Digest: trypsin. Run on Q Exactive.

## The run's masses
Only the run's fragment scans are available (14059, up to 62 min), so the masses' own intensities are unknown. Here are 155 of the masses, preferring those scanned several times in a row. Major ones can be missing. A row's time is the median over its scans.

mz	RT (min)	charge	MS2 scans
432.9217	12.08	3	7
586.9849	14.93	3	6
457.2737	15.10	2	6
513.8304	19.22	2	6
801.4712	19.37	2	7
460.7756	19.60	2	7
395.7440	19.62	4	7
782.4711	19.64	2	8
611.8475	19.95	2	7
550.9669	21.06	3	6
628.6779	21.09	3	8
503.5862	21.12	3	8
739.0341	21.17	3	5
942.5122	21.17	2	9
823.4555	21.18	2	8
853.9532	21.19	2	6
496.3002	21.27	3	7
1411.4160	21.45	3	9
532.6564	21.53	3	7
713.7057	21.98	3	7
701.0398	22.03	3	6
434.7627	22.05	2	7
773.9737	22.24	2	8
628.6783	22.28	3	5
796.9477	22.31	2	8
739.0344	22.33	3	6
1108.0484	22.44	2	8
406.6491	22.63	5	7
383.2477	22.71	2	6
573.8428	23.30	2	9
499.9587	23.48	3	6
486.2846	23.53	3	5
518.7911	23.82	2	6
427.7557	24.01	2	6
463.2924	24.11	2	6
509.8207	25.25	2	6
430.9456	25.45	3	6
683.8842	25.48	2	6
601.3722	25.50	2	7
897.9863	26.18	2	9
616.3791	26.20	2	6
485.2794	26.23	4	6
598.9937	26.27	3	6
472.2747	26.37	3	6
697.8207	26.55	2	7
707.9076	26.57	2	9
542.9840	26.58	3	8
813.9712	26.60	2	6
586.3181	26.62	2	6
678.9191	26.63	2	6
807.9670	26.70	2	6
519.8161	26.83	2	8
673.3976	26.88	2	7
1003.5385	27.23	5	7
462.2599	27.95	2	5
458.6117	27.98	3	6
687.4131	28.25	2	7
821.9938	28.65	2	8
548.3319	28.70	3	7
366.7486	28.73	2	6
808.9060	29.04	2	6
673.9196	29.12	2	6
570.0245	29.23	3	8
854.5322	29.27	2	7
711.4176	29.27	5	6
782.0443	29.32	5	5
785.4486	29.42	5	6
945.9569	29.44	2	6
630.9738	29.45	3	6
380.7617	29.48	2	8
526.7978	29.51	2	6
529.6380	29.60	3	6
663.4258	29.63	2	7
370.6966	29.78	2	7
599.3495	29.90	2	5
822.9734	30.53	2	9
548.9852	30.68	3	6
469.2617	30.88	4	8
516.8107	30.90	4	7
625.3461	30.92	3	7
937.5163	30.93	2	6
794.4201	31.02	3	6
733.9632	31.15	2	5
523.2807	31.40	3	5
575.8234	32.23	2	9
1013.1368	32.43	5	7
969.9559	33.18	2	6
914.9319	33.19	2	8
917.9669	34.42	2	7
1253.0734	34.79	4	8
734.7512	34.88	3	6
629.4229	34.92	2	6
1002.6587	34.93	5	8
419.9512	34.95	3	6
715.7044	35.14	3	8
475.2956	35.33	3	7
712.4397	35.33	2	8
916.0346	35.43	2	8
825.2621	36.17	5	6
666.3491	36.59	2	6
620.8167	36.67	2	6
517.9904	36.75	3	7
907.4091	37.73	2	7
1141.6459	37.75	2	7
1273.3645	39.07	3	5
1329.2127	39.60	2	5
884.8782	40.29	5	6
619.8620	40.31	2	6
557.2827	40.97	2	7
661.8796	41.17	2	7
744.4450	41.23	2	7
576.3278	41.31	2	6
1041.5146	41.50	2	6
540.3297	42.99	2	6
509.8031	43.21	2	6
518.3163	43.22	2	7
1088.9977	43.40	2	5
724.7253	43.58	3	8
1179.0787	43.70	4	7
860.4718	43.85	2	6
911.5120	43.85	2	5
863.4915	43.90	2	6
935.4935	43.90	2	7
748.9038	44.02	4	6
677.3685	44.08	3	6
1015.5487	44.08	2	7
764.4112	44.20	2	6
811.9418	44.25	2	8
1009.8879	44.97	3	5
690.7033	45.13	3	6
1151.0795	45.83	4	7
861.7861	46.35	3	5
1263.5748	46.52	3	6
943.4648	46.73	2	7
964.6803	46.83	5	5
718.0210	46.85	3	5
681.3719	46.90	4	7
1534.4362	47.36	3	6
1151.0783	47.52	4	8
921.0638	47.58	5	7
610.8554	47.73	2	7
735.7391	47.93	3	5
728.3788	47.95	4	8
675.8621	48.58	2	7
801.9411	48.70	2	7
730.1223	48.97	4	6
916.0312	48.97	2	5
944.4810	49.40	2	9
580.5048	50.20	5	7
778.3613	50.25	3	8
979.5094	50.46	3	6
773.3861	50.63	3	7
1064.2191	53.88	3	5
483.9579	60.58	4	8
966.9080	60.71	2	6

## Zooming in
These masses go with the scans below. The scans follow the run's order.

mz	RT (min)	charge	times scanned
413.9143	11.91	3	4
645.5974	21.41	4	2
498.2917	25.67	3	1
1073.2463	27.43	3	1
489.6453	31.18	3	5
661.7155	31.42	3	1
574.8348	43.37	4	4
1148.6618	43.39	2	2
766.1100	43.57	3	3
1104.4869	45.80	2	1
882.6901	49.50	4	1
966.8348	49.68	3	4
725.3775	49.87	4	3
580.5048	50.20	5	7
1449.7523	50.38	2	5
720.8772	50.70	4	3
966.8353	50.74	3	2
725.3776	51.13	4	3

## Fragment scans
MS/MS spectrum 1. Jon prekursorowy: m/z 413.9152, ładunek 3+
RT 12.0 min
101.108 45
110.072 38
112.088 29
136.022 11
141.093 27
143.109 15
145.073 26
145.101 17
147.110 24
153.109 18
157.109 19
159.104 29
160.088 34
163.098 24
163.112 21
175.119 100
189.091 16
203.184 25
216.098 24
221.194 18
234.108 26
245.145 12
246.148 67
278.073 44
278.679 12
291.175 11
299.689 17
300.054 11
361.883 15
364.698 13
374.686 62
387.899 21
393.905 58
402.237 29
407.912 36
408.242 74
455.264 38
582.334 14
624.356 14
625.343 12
Match: [+304.2054]-HRPVDRR
Confidence: 90%
Matched peaks: y1 +R 175.119 | b2²⁺ +[+304.2054]-HR 299.689 | b5²⁺ +PVD 455.264 | y1-H2O 157.109 | y5-H2O 624.356 | y5-NH3 625.343 | b2-NH3²⁺ 291.175 | precursor-H2O³⁺ 407.912 | precursor-NH3³⁺ 408.242 | imm. H 110.072 | imm. R-NH3 112.088

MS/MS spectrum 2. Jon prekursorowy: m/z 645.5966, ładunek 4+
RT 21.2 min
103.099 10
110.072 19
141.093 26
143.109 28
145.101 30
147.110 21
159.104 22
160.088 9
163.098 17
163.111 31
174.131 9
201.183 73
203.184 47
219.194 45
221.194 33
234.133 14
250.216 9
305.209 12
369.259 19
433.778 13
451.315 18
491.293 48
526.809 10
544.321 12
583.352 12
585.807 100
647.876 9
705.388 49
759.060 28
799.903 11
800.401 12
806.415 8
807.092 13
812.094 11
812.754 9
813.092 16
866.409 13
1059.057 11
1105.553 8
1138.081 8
Match: [+304.2054]-K[+304.2054]EDALEDTRDSEMK[+304.2054]
Confidence: 99%
Matched peaks: y1 +K[+304.2054] 451.315 | y7²⁺ 585.807 | y11²⁺ 799.903 | b1²⁺ +[+304.2054]-K[+304.2054] 369.259 | b2²⁺ +E 433.778 | b3²⁺ +D 491.293 | b4²⁺ +A 526.809 | b5²⁺ +L 583.352 | b6²⁺ +E 647.876 | b7²⁺ +D 705.388 | tag ion 305.209 | y11²⁺+i 800.401

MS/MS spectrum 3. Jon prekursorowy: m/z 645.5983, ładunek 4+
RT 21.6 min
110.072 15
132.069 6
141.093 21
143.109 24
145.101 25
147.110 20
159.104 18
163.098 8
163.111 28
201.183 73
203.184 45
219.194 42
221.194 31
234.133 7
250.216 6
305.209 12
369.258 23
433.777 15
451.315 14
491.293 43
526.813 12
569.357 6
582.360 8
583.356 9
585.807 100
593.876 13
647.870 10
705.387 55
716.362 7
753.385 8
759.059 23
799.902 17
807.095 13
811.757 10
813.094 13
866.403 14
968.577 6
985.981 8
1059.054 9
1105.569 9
The same precursor as scan 2 and at about the same time. Recurring here: that scan's b3²⁺, b4²⁺, b5²⁺, b6²⁺, b7²⁺, y1, y7²⁺ and y11²⁺.
Match: [+304.2054]-K[+304.2054]EDALEDTRDSEMK[+304.2054]
Confidence: 99%
Matched peaks: y1 +K[+304.2054] 451.315 | y2 +M 582.360 | y7²⁺ 585.807 | y11²⁺ 799.902 | b1²⁺ +[+304.2054]-K[+304.2054] 369.258 | b2²⁺ +E 433.777 | b3²⁺ +D 491.293 | b4²⁺ +A 526.813 | b5²⁺ +L 583.356 | b6²⁺ +E 647.870 | b7²⁺ +D 705.387 | tag ion 305.209

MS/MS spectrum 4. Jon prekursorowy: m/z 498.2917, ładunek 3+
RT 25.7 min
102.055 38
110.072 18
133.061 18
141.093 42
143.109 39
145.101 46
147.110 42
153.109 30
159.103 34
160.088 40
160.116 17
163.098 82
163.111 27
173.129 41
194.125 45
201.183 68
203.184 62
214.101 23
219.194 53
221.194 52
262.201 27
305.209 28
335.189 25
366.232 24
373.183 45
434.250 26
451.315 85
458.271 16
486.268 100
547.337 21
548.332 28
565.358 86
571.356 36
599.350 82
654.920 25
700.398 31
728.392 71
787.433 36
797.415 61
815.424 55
Match: RSELLESLNK[+304.2054]
Confidence: 99%
Matched peaks: y1 +K[+304.2054] 451.315 | y2 +N 565.358 | b3 +RSE 373.183 | b4 +L 486.268 | b5 +L 599.350 | b6 +E 728.392 | b7 +S 815.424 | y2-NH3 548.332 | b7-H2O 797.415 | a4 458.271 | a5 571.356 | a6 700.398 | a7 787.433 | imm. E 102.055

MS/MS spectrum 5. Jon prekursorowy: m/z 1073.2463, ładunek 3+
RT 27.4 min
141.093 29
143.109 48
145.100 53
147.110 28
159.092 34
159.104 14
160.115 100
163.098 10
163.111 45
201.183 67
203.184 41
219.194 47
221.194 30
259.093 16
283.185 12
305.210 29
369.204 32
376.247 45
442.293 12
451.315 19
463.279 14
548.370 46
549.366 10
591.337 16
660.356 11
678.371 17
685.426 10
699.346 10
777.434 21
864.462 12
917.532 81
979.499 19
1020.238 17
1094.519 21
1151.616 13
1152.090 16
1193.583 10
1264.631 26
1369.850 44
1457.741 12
Match: [+304.2054]-ASQSVSNDVAWYQQK[+304.2054]PGQSPK[+304.2054]
Confidence: 90%
Matched peaks: y1 +K[+304.2054] 451.315 | y2 +P 548.370 | y6 917.532 | b1 +[+304.2054]-A 376.247 | b2 +S 463.279 | b3 +Q 591.337 | b4 +S 678.371 | b5 +V 777.434 | b6 +S 864.462 | b4-H2O 660.356 | imm. W 159.092 | tag ion 305.210

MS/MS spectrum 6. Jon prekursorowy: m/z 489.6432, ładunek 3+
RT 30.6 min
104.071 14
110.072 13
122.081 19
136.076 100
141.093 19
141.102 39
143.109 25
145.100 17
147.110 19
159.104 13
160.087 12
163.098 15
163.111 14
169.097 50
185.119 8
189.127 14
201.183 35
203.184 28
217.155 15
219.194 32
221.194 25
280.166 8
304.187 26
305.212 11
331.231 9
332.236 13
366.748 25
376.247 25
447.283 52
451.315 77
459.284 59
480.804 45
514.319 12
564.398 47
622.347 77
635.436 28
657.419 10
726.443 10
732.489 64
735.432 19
Match: [+304.2054]-GLYPAPLK[+304.2054]
Confidence: 40%
Matched peaks: y1 +K[+304.2054] 451.315 | y2 +L 564.398 | y3²⁺ +P 331.231 | y4 +A 732.489 | y4²⁺ 366.748 | b4 735.432 | imm. Y 136.076 | tag ion 305.212

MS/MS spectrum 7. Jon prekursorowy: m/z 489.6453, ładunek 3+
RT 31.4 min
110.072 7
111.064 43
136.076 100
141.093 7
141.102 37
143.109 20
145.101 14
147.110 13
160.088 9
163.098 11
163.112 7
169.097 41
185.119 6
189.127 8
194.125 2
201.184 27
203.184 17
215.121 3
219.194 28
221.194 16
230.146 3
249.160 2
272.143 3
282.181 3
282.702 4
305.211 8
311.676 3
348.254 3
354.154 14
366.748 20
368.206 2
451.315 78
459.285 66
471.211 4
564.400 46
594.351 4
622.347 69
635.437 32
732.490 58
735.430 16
Match: unassigned

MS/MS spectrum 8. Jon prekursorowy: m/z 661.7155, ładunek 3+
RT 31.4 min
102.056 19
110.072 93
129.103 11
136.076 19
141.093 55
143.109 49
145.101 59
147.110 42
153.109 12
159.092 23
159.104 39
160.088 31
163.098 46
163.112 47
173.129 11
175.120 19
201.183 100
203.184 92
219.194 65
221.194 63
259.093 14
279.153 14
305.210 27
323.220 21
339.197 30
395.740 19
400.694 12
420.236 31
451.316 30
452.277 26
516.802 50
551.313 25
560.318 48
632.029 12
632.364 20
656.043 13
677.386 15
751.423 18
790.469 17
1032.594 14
Match: unknown

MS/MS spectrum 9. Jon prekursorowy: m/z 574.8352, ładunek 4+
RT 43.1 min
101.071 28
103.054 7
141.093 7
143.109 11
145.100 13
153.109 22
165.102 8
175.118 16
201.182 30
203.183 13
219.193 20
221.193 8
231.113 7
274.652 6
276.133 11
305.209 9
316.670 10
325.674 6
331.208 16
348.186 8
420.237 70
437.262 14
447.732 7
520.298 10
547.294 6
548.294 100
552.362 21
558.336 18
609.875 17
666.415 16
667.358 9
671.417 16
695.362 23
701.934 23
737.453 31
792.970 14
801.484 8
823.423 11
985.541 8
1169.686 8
Match: [+304.2054]-DQFQAALDK[+304.2054]INIGVR
Confidence: 99%
Matched peaks: y1 +R 175.118 | y3 +GV 331.208 | y5 +NI 558.336 | y6 +I 671.417 | y7²⁺ +K[+304.2054] 552.362 | y8²⁺ +D 609.875 | y9²⁺ +L 666.415 | y10²⁺ +A 701.934 | y11²⁺ +A 737.453 | y12²⁺ +Q 801.484 | b1 +[+304.2054]-D 420.237 | b2 +Q 548.294 | b3 +F 695.362 | b4 +Q 823.423 | y12-NH3²⁺ 792.970 | a2 520.298 | internal QF 276.133 | imm. Q 101.071 | tag ion 305.209

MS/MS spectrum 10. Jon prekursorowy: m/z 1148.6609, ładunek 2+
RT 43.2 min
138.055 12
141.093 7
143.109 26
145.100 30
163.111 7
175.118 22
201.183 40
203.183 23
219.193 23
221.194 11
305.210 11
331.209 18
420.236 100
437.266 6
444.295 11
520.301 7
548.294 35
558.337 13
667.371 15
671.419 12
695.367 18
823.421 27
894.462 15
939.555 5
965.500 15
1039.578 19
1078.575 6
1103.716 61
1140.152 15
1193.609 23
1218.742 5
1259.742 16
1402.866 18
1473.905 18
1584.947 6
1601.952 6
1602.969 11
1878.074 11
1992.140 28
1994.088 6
The same neutral mass as scan 9, at another charge and at about the same time. The peaks in common include scan 9's b1, b2, b3, b4, y1, y3, y5 and y6.
Match: [+304.2054]-DQFQAALDK[+304.2054]INIGVR
Confidence: 99%
Matched peaks: y1 +R 175.118 | y3 +GV 331.209 | y4 +I 444.295 | y5 +N 558.337 | y6 +I 671.419 | y7 +K[+304.2054] 1103.716 | y8 +D 1218.742 | y10 +AL 1402.866 | y11 +A 1473.905 | y12 +Q 1601.952 | b1 +[+304.2054]-D 420.236 | b2 +Q 548.294 | b3 +F 695.367 | b4 +Q 823.421 | b5 +A 894.462 | b6 +A 965.500 | b7 +L 1078.575 | b8 +D 1193.609 | y12-NH3 1584.947 | a2 520.301 | a3 667.371 | precursor-NH3²⁺ 1140.152 | tag ion 305.210

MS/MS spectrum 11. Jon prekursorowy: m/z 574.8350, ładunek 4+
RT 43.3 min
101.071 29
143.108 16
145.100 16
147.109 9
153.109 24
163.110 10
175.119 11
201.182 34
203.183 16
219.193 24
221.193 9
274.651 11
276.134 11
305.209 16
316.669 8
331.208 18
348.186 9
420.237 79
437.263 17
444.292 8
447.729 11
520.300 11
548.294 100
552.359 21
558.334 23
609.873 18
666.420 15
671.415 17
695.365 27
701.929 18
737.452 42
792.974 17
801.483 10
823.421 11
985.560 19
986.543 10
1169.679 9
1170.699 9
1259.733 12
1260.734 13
The same precursor as scan 9 and at about the same time. The peaks in common include that scan's y5, y6, y7²⁺, y8²⁺, y9²⁺, y10²⁺, y11²⁺ and y12²⁺.
Match: [+304.2054]-DQFQAALDK[+304.2054]INIGVR
Confidence: 99%
Matched peaks: y1 +R 175.119 | y3 +GV 331.208 | y4 +I 444.292 | y5 +N 558.334 | y6 +I 671.415 | y7²⁺ +K[+304.2054] 552.359 | y8²⁺ +D 609.873 | y9²⁺ +L 666.420 | y10²⁺ +A 701.929 | y11²⁺ +A 737.452 | y12²⁺ +Q 801.483 | b1 +[+304.2054]-D 420.237 | b2 +Q 548.294 | b3 +F 695.365 | b4 +Q 823.421 | y12-NH3²⁺ 792.974 | a2 520.300 | internal QF 276.134 | imm. Q 101.071 | tag ion 305.209

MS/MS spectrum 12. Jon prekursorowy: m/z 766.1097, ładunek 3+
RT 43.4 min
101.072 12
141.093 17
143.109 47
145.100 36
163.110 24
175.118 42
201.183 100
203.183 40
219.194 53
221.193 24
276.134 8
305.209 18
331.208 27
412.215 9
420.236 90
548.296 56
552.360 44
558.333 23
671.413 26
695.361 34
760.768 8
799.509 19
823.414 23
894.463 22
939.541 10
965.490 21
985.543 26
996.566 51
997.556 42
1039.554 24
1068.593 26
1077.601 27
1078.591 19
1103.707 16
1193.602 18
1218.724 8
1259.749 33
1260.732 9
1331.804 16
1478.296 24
Same neutral mass as scan 10, in a different charge state and at about the same time. The peaks in common include scan 10's b7, b8, y1, y3, y5, y6, y7 and y8.
Match: [+304.2054]-DQFQAALDK[+304.2054]INIGVR
Confidence: 99%
Matched peaks: y1 +R 175.118 | y3 +GV 331.208 | y5 +NI 558.333 | y6 +I 671.413 | y7 +K[+304.2054] 1103.707 | y7²⁺ 552.360 | y8 +D 1218.724 | y9 +L 1331.804 | b1 +[+304.2054]-D 420.236 | b2 +Q 548.296 | b3 +F 695.361 | b4 +Q 823.414 | b5 +A 894.463 | b6 +A 965.490 | b7 +L 1078.591 | b8 +D 1193.602 | internal QF 276.134 | imm. Q 101.072 | tag ion 305.209

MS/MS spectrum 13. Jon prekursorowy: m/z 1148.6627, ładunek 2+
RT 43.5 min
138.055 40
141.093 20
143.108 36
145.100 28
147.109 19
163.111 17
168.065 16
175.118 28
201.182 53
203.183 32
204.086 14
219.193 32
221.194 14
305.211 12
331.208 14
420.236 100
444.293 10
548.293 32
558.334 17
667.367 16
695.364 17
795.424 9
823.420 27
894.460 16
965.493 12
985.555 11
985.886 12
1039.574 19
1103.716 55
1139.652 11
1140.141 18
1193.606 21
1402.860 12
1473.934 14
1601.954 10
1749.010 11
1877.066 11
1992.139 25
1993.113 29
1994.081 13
The same neutral mass as scan 11, in a different charge state and at about the same time. Recurring here: that scan's b1, b2, b3, b4, y1, y3, y4 and y5.
Match: [+304.2054]-DQFQAALDK[+304.2054]INIGVR
Confidence: 99%
Matched peaks: y1 +R 175.118 | y3 +GV 331.208 | y4 +I 444.293 | y5 +N 558.334 | y7 +K[+304.2054]I 1103.716 | y10 +ALD 1402.860 | y12 +QA 1601.954 | y13 +F 1749.010 | y14 +Q 1877.066 | b1 +[+304.2054]-D 420.236 | b2 +Q 548.293 | b3 +F 695.364 | b4 +Q 823.420 | b5 +A 894.460 | b6 +A 965.493 | b8 +LD 1193.606 | a3 667.367 | a4 795.424 | precursor-H2O²⁺ 1139.652 | precursor-NH3²⁺ 1140.141 | tag ion 305.211

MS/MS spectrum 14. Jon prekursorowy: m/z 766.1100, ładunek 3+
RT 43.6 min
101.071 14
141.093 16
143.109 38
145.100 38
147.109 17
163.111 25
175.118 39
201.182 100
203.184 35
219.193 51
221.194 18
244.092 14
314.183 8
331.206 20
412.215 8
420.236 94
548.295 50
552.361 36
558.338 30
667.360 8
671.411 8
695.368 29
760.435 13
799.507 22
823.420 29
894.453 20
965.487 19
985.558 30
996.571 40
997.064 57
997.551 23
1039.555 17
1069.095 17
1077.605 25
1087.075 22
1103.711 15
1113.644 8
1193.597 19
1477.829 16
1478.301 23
The same precursor as scan 12 and at about the same time. Recurring here: that scan's b6, b8, y1, y3, y5, y6, y7 and y7²⁺.
Match: [+304.2054]-DQFQAALDK[+304.2054]INIGVR
Confidence: 99%
Matched peaks: y1 +R 175.118 | y3 +GV 331.206 | y5 +NI 558.338 | y6 +I 671.411 | y7 +K[+304.2054] 1103.711 | y7²⁺ 552.361 | b1 +[+304.2054]-D 420.236 | b2 +Q 548.295 | b3 +F 695.368 | b4 +Q 823.420 | b5 +A 894.453 | b6 +A 965.487 | b8 +LD 1193.597 | y3-NH3 314.183 | a3 667.360 | precursor-NH3³⁺ 760.435 | imm. Q 101.071

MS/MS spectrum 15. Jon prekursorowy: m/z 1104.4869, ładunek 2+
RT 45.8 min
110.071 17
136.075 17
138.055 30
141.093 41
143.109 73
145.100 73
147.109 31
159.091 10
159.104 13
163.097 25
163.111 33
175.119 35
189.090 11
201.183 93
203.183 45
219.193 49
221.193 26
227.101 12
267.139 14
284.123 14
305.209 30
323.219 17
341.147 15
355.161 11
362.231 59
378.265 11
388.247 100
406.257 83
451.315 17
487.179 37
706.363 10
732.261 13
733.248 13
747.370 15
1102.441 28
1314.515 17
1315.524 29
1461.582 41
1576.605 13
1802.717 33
Match: [+304.2054]-TPEN[+0.9840]FPDAGLEMNYC[+45.9877]R
Confidence: 90%
Matched peaks: y1 +R 175.119 | y3 +YC[+45.9877] 487.179 | y5 +MN 732.261 | y9 1102.441 | y11 +PD 1314.515 | y12 +F 1461.582 | y13 +N[+0.9840] 1576.605 | y15 +PE 1802.717 | b1 +[+304.2054]-T 406.257 | b4 +PEN[+0.9840] 747.370 | a1 378.265 | internal PDA 284.123 | imm. Y 136.075 | tag ion 305.209

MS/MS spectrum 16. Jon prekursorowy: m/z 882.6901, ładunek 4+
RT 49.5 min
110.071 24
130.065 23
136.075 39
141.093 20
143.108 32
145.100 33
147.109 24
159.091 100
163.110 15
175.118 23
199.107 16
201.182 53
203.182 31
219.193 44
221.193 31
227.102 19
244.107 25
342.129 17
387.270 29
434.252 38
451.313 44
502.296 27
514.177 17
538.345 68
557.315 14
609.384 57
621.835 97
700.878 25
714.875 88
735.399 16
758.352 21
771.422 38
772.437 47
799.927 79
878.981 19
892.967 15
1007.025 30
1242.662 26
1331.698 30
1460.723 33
Match: [+304.2054]-QRPEQGLEWIGWIDPEN[+0.9840]GDTEYASK[+304.2054]
Confidence: 80%
Matched peaks: y1 +K[+304.2054] 451.313 | y2 +S 538.345 | y3 +A 609.384 | y4 +Y 772.437 | y11²⁺ 758.352 | b7²⁺ 557.315 | b8 +E 1242.662 | b8²⁺ 621.835 | b9²⁺ +W 714.875 | b10²⁺ +I 771.422 | b11²⁺ +G 799.927 | b12²⁺ +W 892.967 | b14²⁺ +ID 1007.025 | internal PE-CO 199.107 | internal PE 227.102 | internal GW 244.107 | internal DPE 342.129 | internal PEN[+0.9840]GD 514.177 | imm. Y 136.075 | imm. W 159.091

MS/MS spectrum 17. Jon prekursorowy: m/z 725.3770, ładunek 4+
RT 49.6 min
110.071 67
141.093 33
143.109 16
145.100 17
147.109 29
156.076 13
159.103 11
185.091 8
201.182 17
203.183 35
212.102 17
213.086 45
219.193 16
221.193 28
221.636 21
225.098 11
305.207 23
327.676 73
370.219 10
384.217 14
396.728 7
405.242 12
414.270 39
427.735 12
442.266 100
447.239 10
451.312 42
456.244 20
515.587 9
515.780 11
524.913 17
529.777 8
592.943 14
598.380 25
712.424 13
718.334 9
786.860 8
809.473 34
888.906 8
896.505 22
Match: [+304.2054]-HPDLSGFFDN[+0.9840]HFGLISPNFK[+304.2054]
Confidence: 95%
Matched peaks: y1 +K[+304.2054] 451.312 | y2 +F 598.380 | y3 +N 712.424 | y4 +P 809.473 | y4²⁺ 405.242 | y5 +S 896.505 | b1 +[+304.2054]-H 442.266 | b1²⁺ 221.636 | b3²⁺ +PD 327.676 | b4²⁺ +L 384.217 | b5²⁺ +S 427.735 | b6²⁺ +G 456.244 | b7²⁺ +F 529.777 | b10²⁺ +FDN[+0.9840] 718.334 | b11²⁺ +H 786.860 | b11³⁺ 524.913 | b13²⁺ +FG 888.906 | b13³⁺ 592.943 | y4-NH3²⁺ 396.728 | b6-H2O²⁺ 447.239 | a1 414.270 | internal SP 185.091 | internal PN 212.102 | internal PD 213.086 | imm. H 110.071 | tag ion 305.207

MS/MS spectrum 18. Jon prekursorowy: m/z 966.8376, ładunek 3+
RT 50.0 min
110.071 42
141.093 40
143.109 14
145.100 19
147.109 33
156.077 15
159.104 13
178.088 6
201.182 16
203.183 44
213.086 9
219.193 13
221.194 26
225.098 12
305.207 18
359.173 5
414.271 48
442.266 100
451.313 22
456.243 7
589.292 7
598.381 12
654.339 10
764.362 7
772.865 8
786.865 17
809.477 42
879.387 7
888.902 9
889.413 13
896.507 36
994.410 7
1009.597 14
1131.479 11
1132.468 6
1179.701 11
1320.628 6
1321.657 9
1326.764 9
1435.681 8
Same neutral mass as scan 17, in a different charge state and at about the same time. Shared peaks include scan 17's b1, b6²⁺, b11²⁺, b13²⁺, y1, y2, y4 and y5.
Match: [+304.2054]-HPDLSGFFDN[+0.9840]HFGLISPNFK[+304.2054]
Confidence: 95%
Matched peaks: y1 +K[+304.2054] 451.313 | y2 +F 598.381 | y4 +PN 809.477 | y5 +S 896.507 | y6 +I 1009.597 | y8 +GL 1179.701 | y9 +F 1326.764 | b1 +[+304.2054]-H 442.266 | b3 +PD 654.339 | b6²⁺ +LSG 456.243 | b9 +FFD 1320.628 | b10 +N[+0.9840] 1435.681 | b11²⁺ +H 786.865 | b13²⁺ +FG 888.902 | a1 414.271 | internal PD 213.086 | imm. H 110.071 | tag ion 305.207

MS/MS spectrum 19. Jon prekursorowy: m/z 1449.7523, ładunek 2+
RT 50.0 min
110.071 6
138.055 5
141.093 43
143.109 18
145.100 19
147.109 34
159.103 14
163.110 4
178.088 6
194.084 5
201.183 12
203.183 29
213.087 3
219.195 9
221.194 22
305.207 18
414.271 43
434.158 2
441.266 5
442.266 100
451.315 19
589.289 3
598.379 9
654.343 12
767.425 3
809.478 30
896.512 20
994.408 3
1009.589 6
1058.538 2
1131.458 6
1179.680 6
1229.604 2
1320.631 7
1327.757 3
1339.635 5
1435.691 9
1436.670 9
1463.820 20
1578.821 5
The same neutral mass as scan 18, at another charge and at about the same time. Recurring here: scan 18's b9, b10, y1, y2, y4, y5, y6 and y8.
Match: [+304.2054]-HPDLSGFFDN[+0.9840]HFGLISPNFK[+304.2054]
Confidence: 90%
Matched peaks: y1 +K[+304.2054] 451.315 | y2 +F 598.379 | y4 +PN 809.478 | y5 +S 896.512 | y6 +I 1009.589 | y8 +GL 1179.680 | y10 +HF 1463.820 | y11 +N[+0.9840] 1578.821 | b1 +[+304.2054]-H 442.266 | b3 +PD 654.343 | b4 +L 767.425 | b7 +SGF 1058.538 | b9 +FD 1320.631 | b10 +N[+0.9840] 1435.691 | a1 414.271 | internal PD 213.087 | imm. H 110.071 | tag ion 305.207

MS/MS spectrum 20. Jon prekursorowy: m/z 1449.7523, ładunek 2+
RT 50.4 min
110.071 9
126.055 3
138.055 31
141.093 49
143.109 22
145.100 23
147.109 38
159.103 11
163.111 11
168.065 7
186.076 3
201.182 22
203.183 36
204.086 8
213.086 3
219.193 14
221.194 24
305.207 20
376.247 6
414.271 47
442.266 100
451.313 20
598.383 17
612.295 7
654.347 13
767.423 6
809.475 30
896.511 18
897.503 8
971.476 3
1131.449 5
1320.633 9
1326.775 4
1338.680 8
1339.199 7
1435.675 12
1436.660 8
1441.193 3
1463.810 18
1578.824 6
Same precursor as scan 19 and at about the same time. Recurring here: scan 19's b9, b10, y1, y2, y4, y5, y10 and y11.
Match: [+304.2054]-HPDLSGFFDN[+0.9840]HFGLISPNFK[+304.2054]
Confidence: 90%
Matched peaks: y1 +K[+304.2054] 451.313 | y2 +F 598.383 | y4 +PN 809.475 | y5 +S 896.511 | y9 1326.775 | y10 +H 1463.810 | y11 +N[+0.9840] 1578.824 | b1 +[+304.2054]-H 442.266 | b3 +PD 654.347 | b4 +L 767.423 | b9 1320.633 | b10 +N[+0.9840] 1435.675 | a1 414.271 | internal PD 213.086 | imm. H 110.071 | tag ion 305.207

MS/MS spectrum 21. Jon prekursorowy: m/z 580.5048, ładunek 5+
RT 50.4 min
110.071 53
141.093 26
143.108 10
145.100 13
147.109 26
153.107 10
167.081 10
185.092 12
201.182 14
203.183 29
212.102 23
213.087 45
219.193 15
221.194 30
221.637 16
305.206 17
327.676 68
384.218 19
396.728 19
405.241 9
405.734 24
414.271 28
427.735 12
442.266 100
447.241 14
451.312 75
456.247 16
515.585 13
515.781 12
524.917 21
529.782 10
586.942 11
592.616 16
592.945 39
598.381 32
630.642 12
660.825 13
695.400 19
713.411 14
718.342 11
The same neutral mass as scan 19, in a different charge state and at about the same time. The peaks in common include scan 19's b1, y1 and y2.
Match: [+304.2054]-HPDLSGFFDN[+0.9840]HFGLISPNFK[+304.2054]
Confidence: 70%
Next best: [+304.2054]-HPDLSGFFDNHFGLISPN[+0.9840]FK[+304.2054], 25%
The doubt is over which residue is modified.
Matched peaks under the best match: y1 +K[+304.2054] 451.312 | y2 +F 598.381 | y4²⁺ +PN 405.241 | b1 +[+304.2054]-H 442.266 | b1²⁺ 221.637 | b3²⁺ +PD 327.676 | b4²⁺ +L 384.218 | b5²⁺ +S 427.735 | b6²⁺ +G 456.247 | b7²⁺ +F 529.782 | b9²⁺ +FD 660.825 | b10²⁺ +N[+0.9840] 718.342 | b11³⁺ +H 524.917 | b13³⁺ +FG 592.945 | b14³⁺ +L 630.642 | y3-NH3 695.400 | y4-NH3²⁺ 396.728 | b6-H2O²⁺ 447.241 | a1 414.271 | internal SP-H2O 167.081 | internal SP 185.092 | internal PN 212.102 | internal PD 213.087 | imm. H 110.071

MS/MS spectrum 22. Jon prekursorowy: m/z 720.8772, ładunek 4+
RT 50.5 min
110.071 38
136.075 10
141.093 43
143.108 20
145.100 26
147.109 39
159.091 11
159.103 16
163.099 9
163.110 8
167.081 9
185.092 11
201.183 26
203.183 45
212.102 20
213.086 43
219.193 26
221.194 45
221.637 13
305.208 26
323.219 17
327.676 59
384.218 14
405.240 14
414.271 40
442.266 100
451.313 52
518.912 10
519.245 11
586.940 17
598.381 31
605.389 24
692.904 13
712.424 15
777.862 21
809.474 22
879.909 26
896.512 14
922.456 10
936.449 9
Relative to scan 17, the neutral mass is about 18.00 Da lighter. Shared peaks include that scan's b3²⁺, b4²⁺, y1, y2, y3, y4, y4²⁺ and y5. Shifted by that mass, divided by the ion's charge: that scan's b11²⁺ to 777.862, b11³⁺ to 518.912, b13²⁺ to 879.909, b13³⁺ to 586.940.
Match: [+304.2054]-HPDLSGFFDN[-17.0265]HFGLISPNFK[+304.2054]
Confidence: 65%
Matched peaks: y1 +K[+304.2054] 451.313 | y2 +F 598.381 | y3 +N 712.424 | y4 +P 809.474 | y4²⁺ 405.240 | y5 +S 896.512 | b1 +[+304.2054]-H 442.266 | b1²⁺ 221.637 | b3²⁺ +PD 327.676 | b4²⁺ +L 384.218 | b11²⁺ 777.862 | b11³⁺ 518.912 | b13²⁺ +FG 879.909 | b13³⁺ 586.940 | b14²⁺ +L 936.449 | a1 414.271 | internal SP-H2O 167.081 | internal SP 185.092 | internal PN 212.102 | internal PD 213.086 | imm. H 110.071 | tag ion 305.208 | b11³⁺+i 519.245

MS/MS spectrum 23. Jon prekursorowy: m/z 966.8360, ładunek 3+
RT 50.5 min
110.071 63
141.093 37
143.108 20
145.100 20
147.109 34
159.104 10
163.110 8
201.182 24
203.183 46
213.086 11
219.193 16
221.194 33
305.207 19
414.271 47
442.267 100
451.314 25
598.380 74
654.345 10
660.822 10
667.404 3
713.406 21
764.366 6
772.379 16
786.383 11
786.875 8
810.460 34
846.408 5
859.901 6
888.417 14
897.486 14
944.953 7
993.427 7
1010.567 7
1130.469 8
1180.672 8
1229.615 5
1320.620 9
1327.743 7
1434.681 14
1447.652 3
The same neutral mass as scan 19, in a different charge state. A modification may sit on another residue here, which would move the fragments between the two sites. Recurring here: scan 19's b1, b3, y1 and y2.
Match: [+304.2054]-HPDLSGFFDNHFGLISPN[+0.9840]FK[+304.2054]
Confidence: 99%
Matched peaks: y1 +K[+304.2054] 451.314 | y2 +F 598.380 | y3 +N[+0.9840] 713.406 | y4 +P 810.460 | y5 +S 897.486 | y6 +I 1010.567 | y8 +GL 1180.672 | y9 +F 1327.743 | b1 +[+304.2054]-H 442.267 | b3 +PD 654.345 | b9²⁺ 660.822 | b10 +N 1434.681 | b12²⁺ +HF 859.901 | b13²⁺ +G 888.417 | b14²⁺ +L 944.953 | a1 414.271 | internal PD 213.086 | imm. H 110.071 | tag ion 305.207

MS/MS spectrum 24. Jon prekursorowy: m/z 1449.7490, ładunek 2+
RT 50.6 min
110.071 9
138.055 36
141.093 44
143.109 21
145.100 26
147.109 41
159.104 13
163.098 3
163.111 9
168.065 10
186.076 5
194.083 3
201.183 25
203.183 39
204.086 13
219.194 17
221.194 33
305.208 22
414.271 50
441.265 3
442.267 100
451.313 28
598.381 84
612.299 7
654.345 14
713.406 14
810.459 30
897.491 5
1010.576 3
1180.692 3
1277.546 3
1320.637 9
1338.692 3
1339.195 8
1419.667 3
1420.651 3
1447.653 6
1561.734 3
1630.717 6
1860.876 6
Same neutral mass as scan 23, at another charge and at about the same time. Shared peaks include that scan's b1, b3, y1, y2, y3, y4, y5 and y6.
Match: [+304.2054]-HPDLSGFFDNHFGLISPN[+0.9840]FK[+304.2054]
Confidence: 99%
Matched peaks: y1 +K[+304.2054] 451.313 | y2 +F 598.381 | y3 +N[+0.9840] 713.406 | y4 +P 810.459 | y5 +S 897.491 | y6 +I 1010.576 | b1 +[+304.2054]-H 442.267 | b3 +PD 654.345 | b9 1320.637 | a1 414.271 | imm. H 110.071 | tag ion 305.208

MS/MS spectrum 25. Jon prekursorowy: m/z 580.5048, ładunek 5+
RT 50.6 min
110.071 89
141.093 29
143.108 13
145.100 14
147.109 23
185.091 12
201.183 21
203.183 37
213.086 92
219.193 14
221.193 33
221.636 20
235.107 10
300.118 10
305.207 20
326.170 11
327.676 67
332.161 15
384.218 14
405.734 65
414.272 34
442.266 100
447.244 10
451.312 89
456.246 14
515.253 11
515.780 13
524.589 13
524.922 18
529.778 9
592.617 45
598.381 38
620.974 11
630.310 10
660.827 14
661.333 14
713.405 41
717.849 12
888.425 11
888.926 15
Same neutral mass as scan 23, at another charge and at about the same time. Recurring here: scan 23's b1, b9²⁺, b13²⁺, y1, y2 and y3.
Match: [+304.2054]-HPDLSGFFDNHFGLISPN[+0.9840]FK[+304.2054]
Confidence: 95%
Matched peaks: y1 +K[+304.2054] 451.312 | y2 +F 598.381 | y3 +N[+0.9840] 713.405 | y4²⁺ +P 405.734 | b1 +[+304.2054]-H 442.266 | b1²⁺ 221.636 | b3²⁺ +PD 327.676 | b4²⁺ +L 384.218 | b6²⁺ +SG 456.246 | b7²⁺ +F 529.778 | b9²⁺ +FD 660.827 | b10²⁺ +N 717.849 | b11³⁺ +H 524.589 | b13²⁺ +FG 888.425 | b13³⁺ 592.617 | b14³⁺ +L 630.310 | b6-H2O²⁺ 447.244 | a1 414.272 | internal SP 185.091 | internal PD 213.086 | internal SPN[+0.9840] 300.118 | internal PDL 326.170 | imm. H 110.071 | b11³⁺+i 524.922 | b9²⁺+i 661.333 | b13²⁺+i 888.926

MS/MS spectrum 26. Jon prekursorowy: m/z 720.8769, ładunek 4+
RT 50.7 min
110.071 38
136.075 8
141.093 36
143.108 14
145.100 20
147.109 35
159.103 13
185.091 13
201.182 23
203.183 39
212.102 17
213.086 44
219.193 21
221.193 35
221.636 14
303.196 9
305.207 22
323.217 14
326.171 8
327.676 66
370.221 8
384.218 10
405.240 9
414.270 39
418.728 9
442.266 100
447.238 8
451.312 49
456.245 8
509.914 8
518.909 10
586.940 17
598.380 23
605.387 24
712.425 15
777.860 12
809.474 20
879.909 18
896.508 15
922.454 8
Against scan 17, the neutral mass is about 18.00 Da lighter. Shared peaks include scan 17's b4²⁺, b6²⁺, y1, y2, y3, y4, y4²⁺ and y5. Shifted by that mass, divided by the ion's charge: that scan's b11²⁺ to 777.860, b11³⁺ to 518.909, b13²⁺ to 879.909, b13³⁺ to 586.940.
Match: [+304.2054]-HPDLSGFFDN[-17.0265]HFGLISPNFK[+304.2054]
Confidence: 70%
Matched peaks: y1 +K[+304.2054] 451.312 | y2 +F 598.380 | y3 +N 712.425 | y4 +P 809.474 | y4²⁺ 405.240 | y5 +S 896.508 | b1 +[+304.2054]-H 442.266 | b1²⁺ 221.636 | b3²⁺ +PD 327.676 | b4²⁺ +L 384.218 | b6²⁺ +SG 456.245 | b11²⁺ 777.860 | b11³⁺ 518.909 | b13²⁺ +FG 879.909 | b13³⁺ 586.940 | b5-H2O²⁺ 418.728 | b6-H2O²⁺ 447.238 | a1 414.270 | internal SP 185.091 | internal PN 212.102 | internal PD 213.086 | imm. H 110.071 | tag ion 305.207

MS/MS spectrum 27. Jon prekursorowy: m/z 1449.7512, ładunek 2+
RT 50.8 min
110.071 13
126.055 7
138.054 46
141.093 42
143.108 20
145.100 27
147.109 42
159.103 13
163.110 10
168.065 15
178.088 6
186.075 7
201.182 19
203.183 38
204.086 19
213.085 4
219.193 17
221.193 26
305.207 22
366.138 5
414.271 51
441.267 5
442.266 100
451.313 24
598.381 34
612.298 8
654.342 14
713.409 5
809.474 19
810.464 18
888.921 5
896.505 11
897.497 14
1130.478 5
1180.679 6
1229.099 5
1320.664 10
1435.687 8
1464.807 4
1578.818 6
The same neutral mass as scan 25, at another charge and at about the same time. Shared peaks include that scan's b1, y1, y2 and y3.
Match: [+304.2054]-HPDLSGFFDNHFGLISPN[+0.9840]FK[+304.2054]
Confidence: 90%
Matched peaks: y1 +K[+304.2054] 451.313 | y2 +F 598.381 | y3 +N[+0.9840] 713.409 | y4 +P 810.464 | y5 +S 897.497 | y8 +GLI 1180.679 | y10 +HF 1464.807 | y11 +N 1578.818 | y19²⁺ 1229.099 | b1 +[+304.2054]-H 442.266 | b3 +PD 654.342 | b9 1320.664 | a1 414.271 | imm. H 110.071

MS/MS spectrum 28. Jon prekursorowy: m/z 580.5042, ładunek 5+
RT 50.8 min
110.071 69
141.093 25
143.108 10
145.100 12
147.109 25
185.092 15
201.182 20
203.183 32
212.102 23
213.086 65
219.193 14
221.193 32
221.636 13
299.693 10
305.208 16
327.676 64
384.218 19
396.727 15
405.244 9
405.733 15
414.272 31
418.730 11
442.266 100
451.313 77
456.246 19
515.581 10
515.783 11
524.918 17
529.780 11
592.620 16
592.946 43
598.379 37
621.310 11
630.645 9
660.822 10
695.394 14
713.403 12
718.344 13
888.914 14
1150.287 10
Same neutral mass as scan 24, in a different charge state and at about the same time. A modification may sit on another residue here, which would move the fragments between the two sites. The peaks in common include scan 24's b1, y1 and y2.
Match: [+304.2054]-HPDLSGFFDN[+0.9840]HFGLISPNFK[+304.2054]
Confidence: 80%
Next best: [+304.2054]-HPDLSGFFDNHFGLISPN[+0.9840]FK[+304.2054], 20%
The doubt is over which residue is modified.
Matched peaks under the best match: y1 +K[+304.2054] 451.313 | y2 +F 598.379 | y2²⁺ 299.693 | y4²⁺ +PN 405.244 | b1 +[+304.2054]-H 442.266 | b1²⁺ 221.636 | b3²⁺ +PD 327.676 | b4²⁺ +L 384.218 | b6²⁺ +SG 456.246 | b7²⁺ +F 529.780 | b9²⁺ +FD 660.822 | b10²⁺ +N[+0.9840] 718.344 | b11³⁺ +H 524.918 | b13²⁺ +FG 888.914 | b13³⁺ 592.946 | b14³⁺ +L 630.645 | y3-NH3 695.394 | y4-NH3²⁺ 396.727 | b5-H2O²⁺ 418.730 | a1 414.272 | internal SP 185.092 | internal PN 212.102 | internal PD 213.086 | imm. H 110.071 | tag ion 305.208

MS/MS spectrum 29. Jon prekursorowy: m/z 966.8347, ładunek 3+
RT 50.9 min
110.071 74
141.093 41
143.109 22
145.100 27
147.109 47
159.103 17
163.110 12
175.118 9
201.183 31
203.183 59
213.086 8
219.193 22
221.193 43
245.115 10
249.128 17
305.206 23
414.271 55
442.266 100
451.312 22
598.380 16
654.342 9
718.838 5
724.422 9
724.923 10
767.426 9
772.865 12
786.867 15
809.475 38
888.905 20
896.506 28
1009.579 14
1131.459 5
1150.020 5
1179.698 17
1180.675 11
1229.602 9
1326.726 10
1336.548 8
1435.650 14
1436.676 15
Same neutral mass as scan 24, at another charge and at about the same time. A modification may sit on another residue here, which would move the fragments between the two sites. The peaks in common include that scan's b1, b3, y1 and y2.
Match: [+304.2054]-HPDLSGFFDN[+0.9840]HFGLISPNFK[+304.2054]
Confidence: 90%
Matched peaks: y1 +K[+304.2054] 451.312 | y2 +F 598.380 | y4 +PN 809.475 | y5 +S 896.506 | y6 +I 1009.579 | y8 +GL 1179.698 | b1 +[+304.2054]-H 442.266 | b3 +PD 654.342 | b4 +L 767.426 | b10 1435.650 | b11²⁺ +H 786.867 | b13²⁺ +FG 888.905 | a1 414.271 | internal PD 213.086 | imm. H 110.071

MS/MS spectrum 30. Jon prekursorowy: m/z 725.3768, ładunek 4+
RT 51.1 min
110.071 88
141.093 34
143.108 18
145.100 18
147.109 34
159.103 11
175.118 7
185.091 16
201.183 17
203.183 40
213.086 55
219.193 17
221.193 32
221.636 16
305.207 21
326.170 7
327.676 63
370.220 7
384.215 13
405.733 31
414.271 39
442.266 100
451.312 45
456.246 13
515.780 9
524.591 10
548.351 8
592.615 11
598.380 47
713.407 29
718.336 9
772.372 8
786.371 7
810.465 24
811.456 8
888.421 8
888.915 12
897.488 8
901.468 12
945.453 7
The same precursor as scan 17, but 2 min later. A modification may sit on another residue here, which would move the fragments between the two sites. The peaks in common include scan 17's b1, b1²⁺, b3²⁺, b4²⁺, b6²⁺, y1 and y2.
Match: [+304.2054]-HPDLSGFFDNHFGLISPN[+0.9840]FK[+304.2054]
Confidence: 99%
Matched peaks: y1 +K[+304.2054] 451.312 | y2 +F 598.380 | y3 +N[+0.9840] 713.407 | y4 +P 810.465 | y4²⁺ 405.733 | y5 +S 897.488 | b1 +[+304.2054]-H 442.266 | b1²⁺ 221.636 | b3²⁺ +PD 327.676 | b4²⁺ +L 384.215 | b6²⁺ +SG 456.246 | b11²⁺ 786.371 | b11³⁺ 524.591 | b13²⁺ +FG 888.421 | b13³⁺ 592.615 | a1 414.271 | internal SP 185.091 | internal PD 213.086 | internal PDL 326.170 | imm. H 110.071 | tag ion 305.207

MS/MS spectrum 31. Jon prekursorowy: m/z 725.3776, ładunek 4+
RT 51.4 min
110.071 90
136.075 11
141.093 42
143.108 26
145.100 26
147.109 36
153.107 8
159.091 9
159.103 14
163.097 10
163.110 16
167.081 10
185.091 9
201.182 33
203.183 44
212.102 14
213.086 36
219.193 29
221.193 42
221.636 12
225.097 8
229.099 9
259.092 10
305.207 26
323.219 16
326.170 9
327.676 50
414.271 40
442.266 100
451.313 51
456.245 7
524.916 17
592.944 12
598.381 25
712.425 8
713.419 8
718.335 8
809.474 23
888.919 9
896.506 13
The same neutral mass as scan 29, in a different charge state and at about the same time. The peaks in common include that scan's b1, b13²⁺, y1, y2, y4 and y5.
Match: [+304.2054]-HPDLSGFFDN[+0.9840]HFGLISPNFK[+304.2054]
Confidence: 90%
Matched peaks: y1 +K[+304.2054] 451.313 | y2 +F 598.381 | y3 +N 712.425 | y4 +P 809.474 | y5 +S 896.506 | b1 +[+304.2054]-H 442.266 | b1²⁺ 221.636 | b3²⁺ +PD 327.676 | b6²⁺ +LSG 456.245 | b10²⁺ 718.335 | b11³⁺ +H 524.916 | b13²⁺ +FG 888.919 | b13³⁺ 592.944 | a1 414.271 | internal SP-H2O 167.081 | internal SP 185.091 | internal PN 212.102 | internal PD 213.086 | internal PDL 326.170 | imm. H 110.071 | tag ion 305.207

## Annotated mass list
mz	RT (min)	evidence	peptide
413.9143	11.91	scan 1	[+304.2054]-HRPVDRR
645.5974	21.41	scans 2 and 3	[+304.2054]-K[+304.2054]EDALEDTRDSEMK[+304.2054]
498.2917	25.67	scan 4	RSELLESLNK[+304.2054]
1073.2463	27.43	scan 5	[+304.2054]-ASQSVSNDVAWYQQK[+304.2054]PGQSPK[+304.2054]
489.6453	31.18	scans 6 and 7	[+304.2054]-GLYPAPLK[+304.2054] (only a guess)
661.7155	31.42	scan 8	unassigned
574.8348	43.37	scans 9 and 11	[+304.2054]-DQFQAALDK[+304.2054]INIGVR
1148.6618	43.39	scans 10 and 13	[+304.2054]-DQFQAALDK[+304.2054]INIGVR
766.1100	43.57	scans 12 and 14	[+304.2054]-DQFQAALDK[+304.2054]INIGVR
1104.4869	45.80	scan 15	[+304.2054]-TPEN[+0.9840]FPDAGLEMNYC[+45.9877]R
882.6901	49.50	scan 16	[+304.2054]-QRPEQGLEWIGWIDPEN[+0.9840]GDTEYASK[+304.2054] (uncertain)
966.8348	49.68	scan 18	[+304.2054]-HPDLSGFFDN[+0.9840]HFGLISPNFK[+304.2054]
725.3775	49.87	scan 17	[+304.2054]-HPDLSGFFDN[+0.9840]HFGLISPNFK[+304.2054]
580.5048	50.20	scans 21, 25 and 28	[+304.2054]-HPDLSGFFDNHFGLISPN[+0.9840]FK[+304.2054]
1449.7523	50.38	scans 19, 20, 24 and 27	[+304.2054]-HPDLSGFFDNHFGLISPN[+0.9840]FK[+304.2054]
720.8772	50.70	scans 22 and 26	[+304.2054]-HPDLSGFFDN[-17.0265]HFGLISPNFK[+304.2054] (uncertain)
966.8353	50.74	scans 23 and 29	[+304.2054]-HPDLSGFFDNHFGLISPN[+0.9840]FK[+304.2054]
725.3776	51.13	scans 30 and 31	[+304.2054]-HPDLSGFFDNHFGLISPN[+0.9840]FK[+304.2054]